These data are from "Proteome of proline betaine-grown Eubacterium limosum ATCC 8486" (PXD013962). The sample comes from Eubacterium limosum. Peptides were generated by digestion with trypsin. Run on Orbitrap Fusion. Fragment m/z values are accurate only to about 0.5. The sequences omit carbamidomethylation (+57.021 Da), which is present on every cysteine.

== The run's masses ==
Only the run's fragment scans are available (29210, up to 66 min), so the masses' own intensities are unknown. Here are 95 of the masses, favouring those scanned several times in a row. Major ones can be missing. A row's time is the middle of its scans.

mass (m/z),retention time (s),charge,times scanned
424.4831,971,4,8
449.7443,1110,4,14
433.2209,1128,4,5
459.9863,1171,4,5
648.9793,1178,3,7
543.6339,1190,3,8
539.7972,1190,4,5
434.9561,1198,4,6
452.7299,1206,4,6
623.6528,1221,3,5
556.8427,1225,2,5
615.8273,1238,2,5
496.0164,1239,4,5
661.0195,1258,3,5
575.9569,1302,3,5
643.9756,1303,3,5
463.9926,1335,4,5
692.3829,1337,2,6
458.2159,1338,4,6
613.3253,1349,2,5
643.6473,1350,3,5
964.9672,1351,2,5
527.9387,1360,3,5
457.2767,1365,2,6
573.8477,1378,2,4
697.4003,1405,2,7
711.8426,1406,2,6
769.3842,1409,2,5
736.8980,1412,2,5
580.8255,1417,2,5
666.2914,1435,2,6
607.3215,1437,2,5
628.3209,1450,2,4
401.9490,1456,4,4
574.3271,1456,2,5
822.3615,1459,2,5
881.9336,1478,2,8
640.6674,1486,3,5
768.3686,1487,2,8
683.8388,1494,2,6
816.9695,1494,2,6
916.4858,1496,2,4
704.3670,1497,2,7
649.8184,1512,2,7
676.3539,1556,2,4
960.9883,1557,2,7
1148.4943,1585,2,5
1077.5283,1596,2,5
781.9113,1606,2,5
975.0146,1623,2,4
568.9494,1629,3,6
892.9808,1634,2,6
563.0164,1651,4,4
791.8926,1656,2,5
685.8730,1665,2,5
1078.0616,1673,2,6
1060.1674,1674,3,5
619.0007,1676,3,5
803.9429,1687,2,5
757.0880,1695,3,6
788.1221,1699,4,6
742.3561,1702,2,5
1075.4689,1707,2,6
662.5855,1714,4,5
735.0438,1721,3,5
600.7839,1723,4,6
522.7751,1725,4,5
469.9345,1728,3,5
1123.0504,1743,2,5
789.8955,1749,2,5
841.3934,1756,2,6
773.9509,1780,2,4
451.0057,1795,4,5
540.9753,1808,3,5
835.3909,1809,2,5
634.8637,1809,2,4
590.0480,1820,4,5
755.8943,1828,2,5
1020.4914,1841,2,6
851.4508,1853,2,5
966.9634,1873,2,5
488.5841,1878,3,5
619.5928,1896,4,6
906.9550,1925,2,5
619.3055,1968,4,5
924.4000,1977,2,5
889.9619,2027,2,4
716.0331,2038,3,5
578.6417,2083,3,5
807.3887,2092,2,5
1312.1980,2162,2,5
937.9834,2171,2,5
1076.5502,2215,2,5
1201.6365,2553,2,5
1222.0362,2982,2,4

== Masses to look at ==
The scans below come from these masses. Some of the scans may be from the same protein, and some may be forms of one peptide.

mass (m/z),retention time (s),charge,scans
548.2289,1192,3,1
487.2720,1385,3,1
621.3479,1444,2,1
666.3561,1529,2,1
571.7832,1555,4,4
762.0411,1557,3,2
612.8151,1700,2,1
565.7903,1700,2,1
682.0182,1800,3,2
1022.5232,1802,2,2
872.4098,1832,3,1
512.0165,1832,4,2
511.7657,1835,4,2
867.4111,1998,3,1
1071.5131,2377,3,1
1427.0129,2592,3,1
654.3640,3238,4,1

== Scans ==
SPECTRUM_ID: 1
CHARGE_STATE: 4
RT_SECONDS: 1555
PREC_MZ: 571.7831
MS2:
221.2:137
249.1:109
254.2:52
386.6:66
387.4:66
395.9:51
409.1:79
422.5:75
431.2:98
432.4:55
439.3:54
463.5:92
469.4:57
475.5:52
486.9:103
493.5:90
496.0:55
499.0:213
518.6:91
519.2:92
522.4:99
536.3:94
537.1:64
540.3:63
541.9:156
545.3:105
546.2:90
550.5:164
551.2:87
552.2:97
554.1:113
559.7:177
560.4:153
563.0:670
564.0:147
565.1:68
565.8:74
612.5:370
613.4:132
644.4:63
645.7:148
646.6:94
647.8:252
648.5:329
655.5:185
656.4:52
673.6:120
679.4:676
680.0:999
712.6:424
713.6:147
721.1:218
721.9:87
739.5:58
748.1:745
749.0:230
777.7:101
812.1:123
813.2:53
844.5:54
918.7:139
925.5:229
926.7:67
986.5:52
Candidate: TFTVNVQAEAVQSDHFTPHR
Estimated probability: 99%
Source protein: SipW-dependent-type signal peptide-containing protein (B2M23_09165, A0AAC9QU49)
Assigned peaks:
748.1	y13(2+)
679.4	b13-H2O(2+) or y18(3+)
563.0	y9(2+) or b5
712.6	y12(2+)
612.5	y10(2+)
647.8	y11(2+)
499.0	y8(2+) or y13(3+)
918.7	y16(2+)
221.2	a2
812.1	y14(2+)
249.1	b2
545.3	b5-H2O
522.4	b10-H2O(2+)
431.2	b4-H2O or b8(2+)
409.1	y3
644.4	b6-H2O
844.5	b8-NH3
475.5	y12(3+)

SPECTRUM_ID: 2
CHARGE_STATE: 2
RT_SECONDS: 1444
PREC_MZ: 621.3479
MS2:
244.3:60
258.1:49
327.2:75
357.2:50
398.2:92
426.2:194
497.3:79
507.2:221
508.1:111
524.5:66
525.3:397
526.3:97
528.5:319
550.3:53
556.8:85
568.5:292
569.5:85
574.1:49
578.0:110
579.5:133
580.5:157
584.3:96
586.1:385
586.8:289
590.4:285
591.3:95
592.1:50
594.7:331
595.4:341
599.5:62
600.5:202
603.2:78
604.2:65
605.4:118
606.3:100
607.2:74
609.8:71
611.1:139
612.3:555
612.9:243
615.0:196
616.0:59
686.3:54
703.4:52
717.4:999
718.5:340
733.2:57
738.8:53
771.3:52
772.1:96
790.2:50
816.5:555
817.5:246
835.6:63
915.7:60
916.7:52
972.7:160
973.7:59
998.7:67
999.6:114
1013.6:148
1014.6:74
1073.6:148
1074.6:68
Candidate: APTGVVPGGVYPK
Estimated probability: 99%
Source protein: SipW-dependent-type signal peptide-containing protein (B2M23_09165, A0AAC9QU49)
Assigned peaks:
717.4	y7
612.3	precursor-H2O(2+)
816.5	y8
525.3	b6
586.1	y12(2+)
718.5	y7 iso1
528.5	y11-H2O(2+)
426.2	b5
972.7	y10
1073.6	y11
526.3	b6 iso1
398.2	a5
497.3	a6
603.2	y6-NH3
327.2	b4
1074.6	y11 iso1
998.7	b11
835.6	b10
244.3	y2
915.7	y9
973.7	y10 iso1

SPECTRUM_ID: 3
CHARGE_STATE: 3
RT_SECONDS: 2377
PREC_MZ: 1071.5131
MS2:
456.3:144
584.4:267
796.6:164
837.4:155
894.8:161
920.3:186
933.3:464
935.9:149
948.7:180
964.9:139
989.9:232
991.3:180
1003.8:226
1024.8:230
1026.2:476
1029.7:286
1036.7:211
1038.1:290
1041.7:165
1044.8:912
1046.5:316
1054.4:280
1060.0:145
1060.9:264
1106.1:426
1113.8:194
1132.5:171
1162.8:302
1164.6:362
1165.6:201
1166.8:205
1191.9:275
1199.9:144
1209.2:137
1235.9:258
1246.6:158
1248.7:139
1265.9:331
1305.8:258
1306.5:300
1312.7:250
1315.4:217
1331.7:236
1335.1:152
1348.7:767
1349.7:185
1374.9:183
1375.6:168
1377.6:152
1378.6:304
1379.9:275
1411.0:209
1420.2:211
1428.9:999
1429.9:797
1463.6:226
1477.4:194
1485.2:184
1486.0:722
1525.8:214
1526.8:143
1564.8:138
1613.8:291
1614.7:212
Candidate: GETSGNYQEVVAIDYDCDADTLLVQVLPK
Estimated probability: 90%
Source protein: Histidine biosynthesis bifunctional protein HisIE (hisI, A0AAC9QSN9)
Assigned peaks:
1428.9	b26(2+)
1044.8	b19(2+)
1348.7	b13
933.3	y16(2+)
1164.6	b11
1265.9	b23(2+)
584.4	y5
1331.7	b13-NH3
989.9	y17(2+)
1463.6	b14 or y26(2+)
1315.4	b24(2+)
1165.6	b11 iso1
1349.7	b13 iso1
1485.2	b27(2+)
796.6	y7
837.4	b8
456.3	y4
1209.2	b22(2+)

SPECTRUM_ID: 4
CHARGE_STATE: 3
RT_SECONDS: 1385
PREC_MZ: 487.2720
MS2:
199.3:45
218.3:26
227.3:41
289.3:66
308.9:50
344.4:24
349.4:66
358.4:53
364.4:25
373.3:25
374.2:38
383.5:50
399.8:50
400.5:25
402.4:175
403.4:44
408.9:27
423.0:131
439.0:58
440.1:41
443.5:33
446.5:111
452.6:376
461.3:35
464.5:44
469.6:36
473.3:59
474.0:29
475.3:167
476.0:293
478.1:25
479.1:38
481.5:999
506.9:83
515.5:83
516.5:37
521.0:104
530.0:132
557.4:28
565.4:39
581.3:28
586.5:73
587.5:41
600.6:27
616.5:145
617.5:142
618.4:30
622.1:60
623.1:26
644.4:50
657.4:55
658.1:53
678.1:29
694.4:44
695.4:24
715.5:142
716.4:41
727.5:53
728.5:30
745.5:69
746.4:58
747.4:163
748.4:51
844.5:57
Candidate: KIGEESAETIIAAK
Estimated probability: 99%
Source protein: Histidine biosynthesis bifunctional protein HisIE (hisI, A0AAC9QSN9)
Assigned peaks:
481.5	precursor-H2O(3+)
452.6	y9(2+)
402.4	y4
616.5	y6
715.5	b7
530.0	b10(2+)
423.0	b8(2+)
521.0	b10-H2O(2+)
515.5	y5
745.5	y7
289.3	y3
473.3	b9(2+)
844.5	b8
644.4	b6
403.4	y4 iso1
716.4	b7 iso1
516.5	y5 iso1
557.4	b5
581.3	y11(2+)
408.9	y8(2+)
218.3	y2
373.3	y7(2+)

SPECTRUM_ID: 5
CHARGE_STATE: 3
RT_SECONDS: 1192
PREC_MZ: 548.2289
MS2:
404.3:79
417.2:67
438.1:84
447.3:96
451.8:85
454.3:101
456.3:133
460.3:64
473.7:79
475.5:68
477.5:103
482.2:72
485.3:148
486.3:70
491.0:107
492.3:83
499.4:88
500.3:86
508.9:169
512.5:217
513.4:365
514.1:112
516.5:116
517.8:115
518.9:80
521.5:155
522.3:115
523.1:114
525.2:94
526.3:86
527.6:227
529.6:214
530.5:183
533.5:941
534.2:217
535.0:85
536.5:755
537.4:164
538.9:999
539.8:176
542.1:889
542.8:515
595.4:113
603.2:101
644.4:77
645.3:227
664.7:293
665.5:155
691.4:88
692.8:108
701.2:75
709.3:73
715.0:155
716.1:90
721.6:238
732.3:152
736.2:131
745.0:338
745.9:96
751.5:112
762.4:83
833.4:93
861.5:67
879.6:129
Candidate: GPACHTGETSCFYR
Estimated probability: 99%
Source protein: Histidine biosynthesis bifunctional protein HisIE (hisI, A0AAC9QSN9)
Assigned peaks:
745.0	y12(2+)
645.3	y4
732.3	y5
485.3	y3
456.3	b9(2+)
833.4	y6
644.4	b12-H2O(2+)
709.3	y11(2+)
417.2	y6(2+)

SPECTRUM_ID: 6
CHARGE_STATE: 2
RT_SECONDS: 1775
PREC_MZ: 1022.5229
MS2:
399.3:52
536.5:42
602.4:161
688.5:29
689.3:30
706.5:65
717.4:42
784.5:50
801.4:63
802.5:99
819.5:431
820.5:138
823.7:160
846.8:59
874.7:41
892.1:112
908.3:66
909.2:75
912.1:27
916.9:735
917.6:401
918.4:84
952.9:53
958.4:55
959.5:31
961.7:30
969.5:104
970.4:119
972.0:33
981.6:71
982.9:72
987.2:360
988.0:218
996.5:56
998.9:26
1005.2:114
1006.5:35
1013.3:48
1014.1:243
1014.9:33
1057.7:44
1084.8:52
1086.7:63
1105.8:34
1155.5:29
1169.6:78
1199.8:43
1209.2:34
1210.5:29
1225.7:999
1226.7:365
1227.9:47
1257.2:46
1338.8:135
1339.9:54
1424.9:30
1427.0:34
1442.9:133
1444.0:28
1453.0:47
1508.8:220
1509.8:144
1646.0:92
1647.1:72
Candidate: FNHHGLIPAVLQDYYTR
Estimated probability: 99%
Source protein: Histidine biosynthesis bifunctional protein HisIE (hisI, A0AAC9QSN9)
Assigned peaks:
1225.7	y10
819.5	b7
1226.7	y10 iso1
1508.8	y13
602.4	y4
823.7	y14(2+)
1509.8	y13 iso1
820.5	b7 iso1
1338.8	y11
1442.9	b13
892.1	y15(2+)
969.5	b9-H2O
802.5	b7-NH3
1646.0	y14
1647.1	y14 iso1
706.5	b6
1086.7	b10
801.4	b7-H2O
1339.9	y11 iso1
399.3	b3
1057.7	y8
1199.8	b11
717.4	y5
1424.9	b13-H2O
689.3	b6-NH3
688.5	b6-H2O
1444.0	b13 iso1

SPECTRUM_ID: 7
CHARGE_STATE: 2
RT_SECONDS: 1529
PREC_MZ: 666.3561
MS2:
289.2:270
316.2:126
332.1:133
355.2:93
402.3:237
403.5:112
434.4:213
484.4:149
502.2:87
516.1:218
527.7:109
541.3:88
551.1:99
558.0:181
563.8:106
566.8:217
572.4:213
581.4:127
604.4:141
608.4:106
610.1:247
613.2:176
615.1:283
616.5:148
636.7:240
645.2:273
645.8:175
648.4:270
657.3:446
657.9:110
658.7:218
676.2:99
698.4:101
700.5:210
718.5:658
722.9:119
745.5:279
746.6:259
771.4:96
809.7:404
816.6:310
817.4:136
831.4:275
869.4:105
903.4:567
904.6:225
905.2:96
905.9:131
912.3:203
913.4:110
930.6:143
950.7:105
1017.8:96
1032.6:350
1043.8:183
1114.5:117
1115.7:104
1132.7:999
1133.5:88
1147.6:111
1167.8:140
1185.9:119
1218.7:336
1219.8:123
Relative to scan 4, this peptide measures about 128.10 Da lighter. Recurring here: scan 4's y3, y4, y6, y7 and y11(2+). Shifted by that mass: that scan's b6 to 516.1 (b5 here).
Candidate: IGEESAETIIAAK
Estimated probability: 99%
Source protein: Histidine biosynthesis bifunctional protein HisIE (hisI, A0AAC9QSN9)
Assigned peaks:
903.4	y9
657.3	precursor-H2O(2+)
1032.6	y10
1218.7	y12
816.6	y8
745.5	y7
289.2	y3
402.3	y4
904.6	y9 iso1
516.1	b5
616.5	y6
581.4	y11(2+)
1219.8	y12 iso1
1114.5	b11
1115.7	b11 iso1
698.4	b7-H2O

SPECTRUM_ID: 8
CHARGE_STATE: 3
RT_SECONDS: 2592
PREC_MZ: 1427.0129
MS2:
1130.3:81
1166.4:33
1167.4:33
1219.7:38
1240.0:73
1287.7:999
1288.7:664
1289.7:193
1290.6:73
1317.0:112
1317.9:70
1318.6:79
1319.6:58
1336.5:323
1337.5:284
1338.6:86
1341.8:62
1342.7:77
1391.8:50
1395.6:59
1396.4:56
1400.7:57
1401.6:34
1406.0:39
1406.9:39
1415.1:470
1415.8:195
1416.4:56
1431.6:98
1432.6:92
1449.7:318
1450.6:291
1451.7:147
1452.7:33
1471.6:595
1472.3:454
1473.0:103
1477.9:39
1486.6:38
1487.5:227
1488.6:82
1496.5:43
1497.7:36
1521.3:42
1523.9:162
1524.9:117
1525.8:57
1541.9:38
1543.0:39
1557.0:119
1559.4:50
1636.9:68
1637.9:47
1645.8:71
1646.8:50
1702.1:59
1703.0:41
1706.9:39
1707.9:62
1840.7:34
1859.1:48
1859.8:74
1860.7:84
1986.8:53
Candidate: SEDGCYYYQAVLPVGQSTPALFTELSIPETWGN[Deamidated]EIVDK as its M+1 isotope
Estimated probability: 30%
Next best: SEDGCYYYQAVLPVGQSTPALFTELSIPETWGNEIVDK as its M+2 isotope (prob. 30%); SEDGCYYYQAVLPVGQ[Deamidated]STPALFTELSIPETWGNEIVDK as its M+1 isotope (prob. 30%)
The 1 Da shift has two readings: isotope or deamidation.
Source protein: SipW-dependent-type signal peptide-containing protein (B2M23_09165, A0AAC9QU49)
Assigned peaks for the leading candidate:
1471.6	y27(2+)
1415.1	y26(2+)
1336.5	b11
1449.7	b12
1450.6	b12 iso1
1337.5	b11 iso1
1557.0	y29(2+)
1317.0	y24(2+)
1431.6	b12-H2O
1318.6	b11-H2O
1645.8	b14
1646.8	b14 iso1
1521.3	y28(2+)
1166.4	b9

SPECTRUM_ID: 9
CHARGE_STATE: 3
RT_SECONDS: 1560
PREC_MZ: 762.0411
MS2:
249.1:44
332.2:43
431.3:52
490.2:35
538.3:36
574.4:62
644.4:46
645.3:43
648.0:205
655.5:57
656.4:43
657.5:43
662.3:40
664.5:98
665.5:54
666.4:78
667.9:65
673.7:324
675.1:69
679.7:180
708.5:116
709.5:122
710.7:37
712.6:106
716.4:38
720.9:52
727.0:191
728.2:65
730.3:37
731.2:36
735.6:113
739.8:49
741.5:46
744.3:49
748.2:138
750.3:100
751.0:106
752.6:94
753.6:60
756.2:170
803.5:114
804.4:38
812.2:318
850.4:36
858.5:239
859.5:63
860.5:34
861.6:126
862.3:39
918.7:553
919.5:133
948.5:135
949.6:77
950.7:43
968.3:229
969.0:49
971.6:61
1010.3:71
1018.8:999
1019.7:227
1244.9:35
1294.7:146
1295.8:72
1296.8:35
Same neutral mass as scan 1, in a different charge state and at about the same time. Recurring here: that scan's b2, y11(2+), y12(2+), y13(2+), y14(2+) and y16(2+).
Candidate: TFTVNVQAEAVQSDHFTPHR
Estimated probability: 90%
Source protein: SipW-dependent-type signal peptide-containing protein (B2M23_09165, A0AAC9QU49)
Assigned peaks:
1018.8	y18(2+)
918.7	y16(2+)
812.2	y14(2+)
968.3	y17(2+)
648.0	y11(2+)
679.7	y18(3+) or b13-H2O(2+)
756.2	precursor-H2O(3+)
1294.7	y11
748.2	y13(2+)
861.6	y15(2+) or b8
712.6	y12(2+)
1295.8	y11 iso1
644.4	b6-H2O
249.1	b2
332.2	b3-H2O
662.3	b6

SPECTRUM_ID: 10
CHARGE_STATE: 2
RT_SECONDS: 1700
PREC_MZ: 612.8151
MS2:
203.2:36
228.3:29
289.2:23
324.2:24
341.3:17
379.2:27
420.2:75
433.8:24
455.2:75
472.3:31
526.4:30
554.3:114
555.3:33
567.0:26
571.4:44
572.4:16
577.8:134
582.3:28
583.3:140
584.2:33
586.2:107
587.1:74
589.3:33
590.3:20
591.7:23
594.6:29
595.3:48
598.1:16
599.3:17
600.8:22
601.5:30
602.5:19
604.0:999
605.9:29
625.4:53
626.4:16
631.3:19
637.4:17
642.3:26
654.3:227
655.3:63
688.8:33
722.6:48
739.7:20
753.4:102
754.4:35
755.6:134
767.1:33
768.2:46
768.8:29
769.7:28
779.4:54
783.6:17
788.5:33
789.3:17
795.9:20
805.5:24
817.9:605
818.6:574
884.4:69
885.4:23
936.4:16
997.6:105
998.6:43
Candidate: QVLMVAYMNR
Estimated probability: 99%
Source protein: Histidine biosynthesis bifunctional protein HisIE (hisI, A0AAC9QSN9)
Assigned peaks:
604.0	precursor-H2O(2+)
654.3	y5
583.3	y4
554.3	b5-NH3
997.6	y8
753.4	y6
455.2	b4-NH3
420.2	y3
884.4	y7
655.3	y5 iso1
625.4	b6-NH3
571.4	b5
998.6	y8 iso1
754.4	y6 iso1
584.2	y4 iso1
555.3	b5-NH3 iso1
788.5	b7-NH3
472.3	b4
228.3	b2
642.3	b6
324.2	b3-NH3
805.5	b7
289.2	y2
885.4	y7 iso1
789.3	b7-NH3 iso1
341.3	b3
626.4	b6-NH3 iso1
572.4	b5 iso1

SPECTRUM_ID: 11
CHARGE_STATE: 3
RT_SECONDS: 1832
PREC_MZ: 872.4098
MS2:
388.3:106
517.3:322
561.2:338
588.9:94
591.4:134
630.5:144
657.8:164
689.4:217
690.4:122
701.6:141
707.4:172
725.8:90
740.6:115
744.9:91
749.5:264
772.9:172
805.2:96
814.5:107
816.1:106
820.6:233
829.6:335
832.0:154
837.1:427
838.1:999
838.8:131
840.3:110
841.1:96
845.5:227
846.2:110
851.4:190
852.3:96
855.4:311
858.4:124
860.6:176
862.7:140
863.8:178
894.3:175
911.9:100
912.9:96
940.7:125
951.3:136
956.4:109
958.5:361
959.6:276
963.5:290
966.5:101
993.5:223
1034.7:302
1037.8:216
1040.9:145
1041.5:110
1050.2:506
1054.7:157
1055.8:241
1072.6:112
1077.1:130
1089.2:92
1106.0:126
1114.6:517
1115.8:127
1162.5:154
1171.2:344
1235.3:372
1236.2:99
Candidate: LTHDEGLSDAQM[Oxidation]DDIEQALEIQK
Estimated probability: 85%
Source protein: SipW-dependent-type signal peptide-containing protein (B2M23_09165, A0AAC9QU49)
Assigned peaks:
1114.6	b20(2+)
1050.2	b19(2+)
1235.3	b22(2+)
958.5	y8
1171.2	b21(2+)
829.6	y7 or b15(2+)
517.3	y4
959.6	y8 iso1
993.5	b18(2+)
772.9	b14(2+)
657.8	b12(2+)
630.5	y5
388.3	y3

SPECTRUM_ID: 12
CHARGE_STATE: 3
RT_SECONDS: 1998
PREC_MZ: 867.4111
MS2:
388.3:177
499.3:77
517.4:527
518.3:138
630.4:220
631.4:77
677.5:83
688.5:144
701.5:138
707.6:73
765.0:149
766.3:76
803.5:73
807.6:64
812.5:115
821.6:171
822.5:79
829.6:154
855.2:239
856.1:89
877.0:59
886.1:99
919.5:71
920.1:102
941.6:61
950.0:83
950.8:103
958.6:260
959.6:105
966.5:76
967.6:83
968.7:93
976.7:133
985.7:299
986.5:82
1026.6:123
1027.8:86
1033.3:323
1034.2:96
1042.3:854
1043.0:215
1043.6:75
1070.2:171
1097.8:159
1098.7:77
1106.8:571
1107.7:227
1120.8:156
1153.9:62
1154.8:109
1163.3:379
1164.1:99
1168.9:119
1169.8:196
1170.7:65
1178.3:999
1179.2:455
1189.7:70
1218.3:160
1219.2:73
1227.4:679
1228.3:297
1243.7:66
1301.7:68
Candidate: LTHDEGLSDAQMDDIEQALEIQK as its M+1 isotope
Estimated probability: 99%
Source protein: SipW-dependent-type signal peptide-containing protein (B2M23_09165, A0AAC9QU49)
Assigned peaks:
1042.3	b19(2+)
1227.4	b22(2+)
1106.8	b20(2+)
517.4	y4
1163.3	b21(2+)
1033.3	b19-H2O(2+)
985.7	b18(2+)
958.6	y8
630.4	y5
388.3	y3
821.6	b15(2+)
1218.3	b22-H2O(2+)
1097.8	b20-H2O(2+)
829.6	y7
765.0	b14(2+)
518.3	y4 iso1
701.5	y6
976.7	b18-H2O(2+)
812.5	y7-NH3 or b15-H2O(2+)
959.6	y8 iso1
886.1	b16(2+)
950.0	b17(2+)
631.4	y5 iso1
499.3	y4-H2O
707.6	b13(2+)
1301.7	y11
1243.7	y22(2+)
807.6	y14-H2O(2+)
877.0	b16-H2O(2+)

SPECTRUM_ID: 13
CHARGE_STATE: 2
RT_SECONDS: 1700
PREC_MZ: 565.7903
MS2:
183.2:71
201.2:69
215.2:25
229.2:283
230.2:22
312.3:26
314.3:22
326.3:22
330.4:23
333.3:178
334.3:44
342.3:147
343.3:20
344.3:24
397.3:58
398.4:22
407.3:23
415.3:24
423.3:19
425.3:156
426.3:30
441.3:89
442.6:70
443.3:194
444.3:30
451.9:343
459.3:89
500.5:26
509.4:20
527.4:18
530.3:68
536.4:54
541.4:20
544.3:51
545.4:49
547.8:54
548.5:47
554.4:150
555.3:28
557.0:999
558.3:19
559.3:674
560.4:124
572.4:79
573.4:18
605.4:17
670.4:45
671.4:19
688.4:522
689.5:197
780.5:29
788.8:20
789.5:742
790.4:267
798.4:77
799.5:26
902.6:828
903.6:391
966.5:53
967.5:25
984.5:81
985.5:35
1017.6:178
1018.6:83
Candidate: IDLTEPEWK
Estimated probability: 99%
Source protein: SipW-dependent-type signal peptide-containing protein (B2M23_09165, A0AAC9QU49)
Assigned peaks:
557.0	precursor-H2O(2+)
902.6	y7
789.5	y6
559.3	y4
688.4	y5
903.6	y7 iso1
451.9	y7(2+)
229.2	b2
790.4	y6 iso1
689.5	y5 iso1
443.3	b4
1017.6	y8
333.3	y2
425.3	b4-H2O
554.4	b5-H2O
342.3	b3
560.4	y4 iso1
1018.6	y8 iso1
984.5	b8
572.4	b5
798.4	b7
201.2	a2
966.5	b8-H2O
670.4	y5-H2O
985.5	b8 iso1
426.3	b4-H2O iso1
780.5	b7-H2O
555.3	b5-H2O iso1
799.5	b7 iso1
967.5	b8-H2O iso1
415.3	a4
314.3	a3
509.4	y8(2+)
541.4	y4-H2O
573.4	b5 iso1

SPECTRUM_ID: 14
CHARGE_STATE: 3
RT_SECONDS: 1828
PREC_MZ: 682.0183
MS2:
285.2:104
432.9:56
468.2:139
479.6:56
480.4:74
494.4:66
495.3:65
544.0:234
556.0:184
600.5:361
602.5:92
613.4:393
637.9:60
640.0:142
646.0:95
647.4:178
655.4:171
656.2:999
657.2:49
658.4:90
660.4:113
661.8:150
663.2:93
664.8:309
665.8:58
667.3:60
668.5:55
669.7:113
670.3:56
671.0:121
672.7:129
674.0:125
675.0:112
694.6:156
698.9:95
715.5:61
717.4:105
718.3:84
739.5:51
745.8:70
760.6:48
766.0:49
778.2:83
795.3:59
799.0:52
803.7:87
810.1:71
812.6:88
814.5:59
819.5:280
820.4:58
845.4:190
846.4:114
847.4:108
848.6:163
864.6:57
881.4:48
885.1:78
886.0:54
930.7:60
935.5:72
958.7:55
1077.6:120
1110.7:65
Same neutral mass as scan 6, at another charge. Recurring here: that scan's b7, y4 and y5.
Candidate: FNHHGLIPAVLQDYYTR
Estimated probability: 99%
Source protein: Histidine biosynthesis bifunctional protein HisIE (hisI, A0AAC9QSN9)
Assigned peaks:
613.4	y10(2+)
600.5	b11(2+)
664.8	b12(2+)
819.5	b7
544.0	b10(2+)
845.4	y6
556.0	y9-H2O(2+)
655.4	b12-H2O(2+)
846.4	y6 iso1
717.4	y5
602.5	y4
803.7	b14(2+)
885.1	b15(2+)
935.5	b16(2+)
494.4	b9(2+)
820.4	b7 iso1
958.7	y7

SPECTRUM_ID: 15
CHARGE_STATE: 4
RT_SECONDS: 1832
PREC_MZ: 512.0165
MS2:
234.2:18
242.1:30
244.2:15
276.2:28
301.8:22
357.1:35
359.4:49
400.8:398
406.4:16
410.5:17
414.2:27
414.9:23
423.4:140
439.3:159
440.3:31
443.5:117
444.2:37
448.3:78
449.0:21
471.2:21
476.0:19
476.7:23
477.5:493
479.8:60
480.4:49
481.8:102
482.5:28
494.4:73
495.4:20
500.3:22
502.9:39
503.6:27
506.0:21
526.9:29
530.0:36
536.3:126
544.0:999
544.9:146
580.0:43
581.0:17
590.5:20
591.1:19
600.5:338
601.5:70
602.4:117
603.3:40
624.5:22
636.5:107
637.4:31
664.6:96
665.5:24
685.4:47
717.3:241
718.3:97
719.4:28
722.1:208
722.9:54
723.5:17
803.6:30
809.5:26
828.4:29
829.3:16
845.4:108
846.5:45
Candidate: FNHHGLIPAVLQDYYTR as its M+1 isotope
Estimated probability: 99%
Source protein: Histidine biosynthesis bifunctional protein HisIE (hisI, A0AAC9QSN9)
Assigned peaks:
544.0	b10(2+)
400.8	b11(3+)
600.5	b11(2+)
717.3	y5
722.1	b13(2+)
439.3	y3
423.4	y6(2+)
536.3	b4
443.5	b12(3+)
602.4	y4
845.4	y6
481.8	b13(3+)
718.3	y5 iso1
664.6	b12(2+)
494.4	b9(2+)
846.5	y6 iso1
603.3	y4 iso1
440.3	y3 iso1
803.6	b14(2+)
828.4	y6-NH3
276.2	y2
829.3	y6-NH3 iso1

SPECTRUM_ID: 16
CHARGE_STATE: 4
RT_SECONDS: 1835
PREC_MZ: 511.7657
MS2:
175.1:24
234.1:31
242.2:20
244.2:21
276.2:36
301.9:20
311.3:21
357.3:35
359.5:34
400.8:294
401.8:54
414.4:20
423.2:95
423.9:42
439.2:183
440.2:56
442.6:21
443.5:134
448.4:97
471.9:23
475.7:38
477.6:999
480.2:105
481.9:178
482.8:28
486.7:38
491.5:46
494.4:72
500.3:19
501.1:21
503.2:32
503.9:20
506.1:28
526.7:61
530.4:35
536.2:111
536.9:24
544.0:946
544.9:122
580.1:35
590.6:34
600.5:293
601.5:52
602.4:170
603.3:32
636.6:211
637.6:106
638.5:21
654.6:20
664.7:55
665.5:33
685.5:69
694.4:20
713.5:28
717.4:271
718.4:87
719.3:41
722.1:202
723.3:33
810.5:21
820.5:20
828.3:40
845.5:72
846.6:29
The same neutral mass as scan 14, at another charge and at about the same time. Recurring here: scan 14's b9(2+), b10(2+), b11(2+), y4, y5 and y6.
Candidate: FNHHGLIPAVLQDYYTR
Estimated probability: 99%
Source protein: Histidine biosynthesis bifunctional protein HisIE (hisI, A0AAC9QSN9)
Assigned peaks:
544.0	b10(2+)
400.8	b11(3+)
600.5	b11(2+)
717.4	y5
722.1	b13(2+)
439.2	y3
481.9	b13(3+)
602.4	y4
443.5	b12(3+)
536.2	b4
423.2	y6(2+)
718.4	y5 iso1
845.5	y6
494.4	b9(2+)
440.2	y3 iso1
276.2	y2
603.3	y4 iso1
846.6	y6 iso1
175.1	y1
244.2	b2-H2O

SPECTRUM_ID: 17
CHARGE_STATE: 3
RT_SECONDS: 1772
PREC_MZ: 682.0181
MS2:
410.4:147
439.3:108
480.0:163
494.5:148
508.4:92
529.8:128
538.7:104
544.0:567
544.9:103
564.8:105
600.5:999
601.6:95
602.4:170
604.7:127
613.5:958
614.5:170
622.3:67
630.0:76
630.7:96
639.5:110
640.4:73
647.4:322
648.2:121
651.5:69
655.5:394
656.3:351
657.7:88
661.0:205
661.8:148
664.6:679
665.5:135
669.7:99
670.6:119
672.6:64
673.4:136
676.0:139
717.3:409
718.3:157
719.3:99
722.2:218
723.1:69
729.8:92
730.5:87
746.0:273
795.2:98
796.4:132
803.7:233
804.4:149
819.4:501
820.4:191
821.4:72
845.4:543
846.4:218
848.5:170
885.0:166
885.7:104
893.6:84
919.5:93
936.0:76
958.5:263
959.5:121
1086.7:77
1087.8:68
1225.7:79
The same precursor as scan 14. Shared peaks include scan 14's b12(2+), b14(2+), b15(2+), y4, y5, y6, y7 and y10(2+).
Candidate: FNHHGLIPAVLQDYYTR
Estimated probability: 99%
Source protein: Histidine biosynthesis bifunctional protein HisIE (hisI, A0AAC9QSN9)
Assigned peaks:
600.5	b11(2+)
613.5	y10(2+)
664.6	b12(2+)
544.0	b10(2+)
845.4	y6
819.4	b7
717.3	y5
655.5	b12-H2O(2+)
958.5	y7
803.7	b14(2+)
846.4	y6 iso1
722.2	b13(2+)
661.0	y11-H2O(2+)
820.4	b7 iso1
602.4	y4
885.0	b15(2+)
480.0	y7(2+)
718.3	y5 iso1
494.5	b9(2+)
410.4	b7(2+)
676.0	precursor-H2O(3+)
959.5	y7 iso1
439.3	y3
564.8	y9(2+)
669.7	y11(2+)
1225.7	y10
1086.7	b10

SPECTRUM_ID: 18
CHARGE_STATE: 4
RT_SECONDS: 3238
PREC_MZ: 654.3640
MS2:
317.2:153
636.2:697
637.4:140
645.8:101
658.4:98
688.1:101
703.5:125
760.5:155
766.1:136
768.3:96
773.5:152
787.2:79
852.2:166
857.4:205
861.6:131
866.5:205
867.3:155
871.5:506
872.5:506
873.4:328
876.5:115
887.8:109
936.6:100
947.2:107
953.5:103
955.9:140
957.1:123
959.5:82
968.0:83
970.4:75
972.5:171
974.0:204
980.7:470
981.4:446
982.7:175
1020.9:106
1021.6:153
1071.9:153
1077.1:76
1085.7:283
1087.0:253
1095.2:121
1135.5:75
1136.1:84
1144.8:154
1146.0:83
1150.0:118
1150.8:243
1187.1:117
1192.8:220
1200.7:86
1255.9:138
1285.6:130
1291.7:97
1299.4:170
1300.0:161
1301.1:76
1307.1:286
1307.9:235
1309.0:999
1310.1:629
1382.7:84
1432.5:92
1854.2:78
Candidate: unidentified

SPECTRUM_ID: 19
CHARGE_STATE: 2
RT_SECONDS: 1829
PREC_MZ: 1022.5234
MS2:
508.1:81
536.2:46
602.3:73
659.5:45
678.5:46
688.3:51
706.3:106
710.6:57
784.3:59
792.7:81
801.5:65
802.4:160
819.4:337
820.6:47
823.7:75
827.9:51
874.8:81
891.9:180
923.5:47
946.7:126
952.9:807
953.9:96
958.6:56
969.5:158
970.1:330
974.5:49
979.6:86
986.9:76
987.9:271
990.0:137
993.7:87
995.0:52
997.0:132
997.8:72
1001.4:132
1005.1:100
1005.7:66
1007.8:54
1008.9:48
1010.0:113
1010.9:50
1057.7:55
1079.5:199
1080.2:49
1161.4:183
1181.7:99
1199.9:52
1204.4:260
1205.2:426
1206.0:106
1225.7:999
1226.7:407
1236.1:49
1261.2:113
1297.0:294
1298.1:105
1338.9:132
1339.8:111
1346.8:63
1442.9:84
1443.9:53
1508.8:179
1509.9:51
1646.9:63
The same neutral mass as scan 17, at another charge. The peaks in common include that scan's b7, y4, y7 and y10.
Candidate: FNHHGLIPAVLQDYYTR
Estimated probability: 99%
Source protein: Histidine biosynthesis bifunctional protein HisIE (hisI, A0AAC9QSN9)
Assigned peaks:
1225.7	y10
1226.7	y10 iso1
819.4	b7
891.9	y15(2+)
1508.8	y13
802.4	b7-NH3
969.5	b9-H2O
1338.9	y11
1339.8	y11 iso1
706.3	b6
1181.7	b11-H2O
1442.9	b13
508.1	a4
823.7	y14(2+)
602.3	y4
801.5	b7-H2O
958.6	y7
1057.7	y8
1443.9	b13 iso1
1199.9	b11
1509.9	y13 iso1
688.3	b6-H2O
820.6	b7 iso1
678.5	a6
536.2	b4

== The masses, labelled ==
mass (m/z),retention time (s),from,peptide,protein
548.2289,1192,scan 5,GPACHTGETSCFYR,hisI
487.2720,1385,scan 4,KIGEESAETIIAAK,hisI
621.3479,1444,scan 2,APTGVVPGGVYPK,SipW-dependent-type signal peptide-containing protein (A0AAC9QU49)
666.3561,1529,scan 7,IGEESAETIIAAK,hisI
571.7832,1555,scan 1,TFTVNVQAEAVQSDHFTPHR,SipW-dependent-type signal peptide-containing protein (A0AAC9QU49)
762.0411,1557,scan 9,TFTVNVQAEAVQSDHFTPHR,SipW-dependent-type signal peptide-containing protein (A0AAC9QU49)
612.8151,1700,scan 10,QVLMVAYMNR,hisI
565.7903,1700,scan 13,IDLTEPEWK,SipW-dependent-type signal peptide-containing protein (A0AAC9QU49)
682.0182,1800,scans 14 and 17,FNHHGLIPAVLQDYYTR,hisI
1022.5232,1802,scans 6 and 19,FNHHGLIPAVLQDYYTR,hisI
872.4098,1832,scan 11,LTHDEGLSDAQM[Oxidation]DDIEQALEIQK,SipW-dependent-type signal peptide-containing protein (A0AAC9QU49)
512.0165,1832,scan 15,FNHHGLIPAVLQDYYTR as its M+1 isotope,hisI
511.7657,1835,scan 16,FNHHGLIPAVLQDYYTR,hisI
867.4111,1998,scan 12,LTHDEGLSDAQMDDIEQALEIQK as its M+1 isotope,SipW-dependent-type signal peptide-containing protein (A0AAC9QU49)
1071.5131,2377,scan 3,GETSGNYQEVVAIDYDCDADTLLVQVLPK,hisI
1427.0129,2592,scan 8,SEDGCYYYQAVLPVGQSTPALFTELSIPETWGN[Deamidated]EIVDK as its M+1 isotope (uncertain),SipW-dependent-type signal peptide-containing protein (A0AAC9QU49)
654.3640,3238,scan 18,unknown,-

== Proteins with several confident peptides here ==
- Scans 1, 2, 8, 9, 11, 12 and 13: 5 peptides of SipW-dependent-type signal peptide-containing protein (B2M23_09165, A0AAC9QU49). These scans cover residues 44-65, 83-105 and 110-167 of its 186 residues.
- Scans 3, 4, 5, 6, 7, 10, 14, 15, 16, 17 and 19: 6 peptides of Histidine biosynthesis bifunctional protein HisIE (hisI, A0AAC9QSN9). These scans cover residues 9-35, 61-103 and 153-166 of its 207 residues.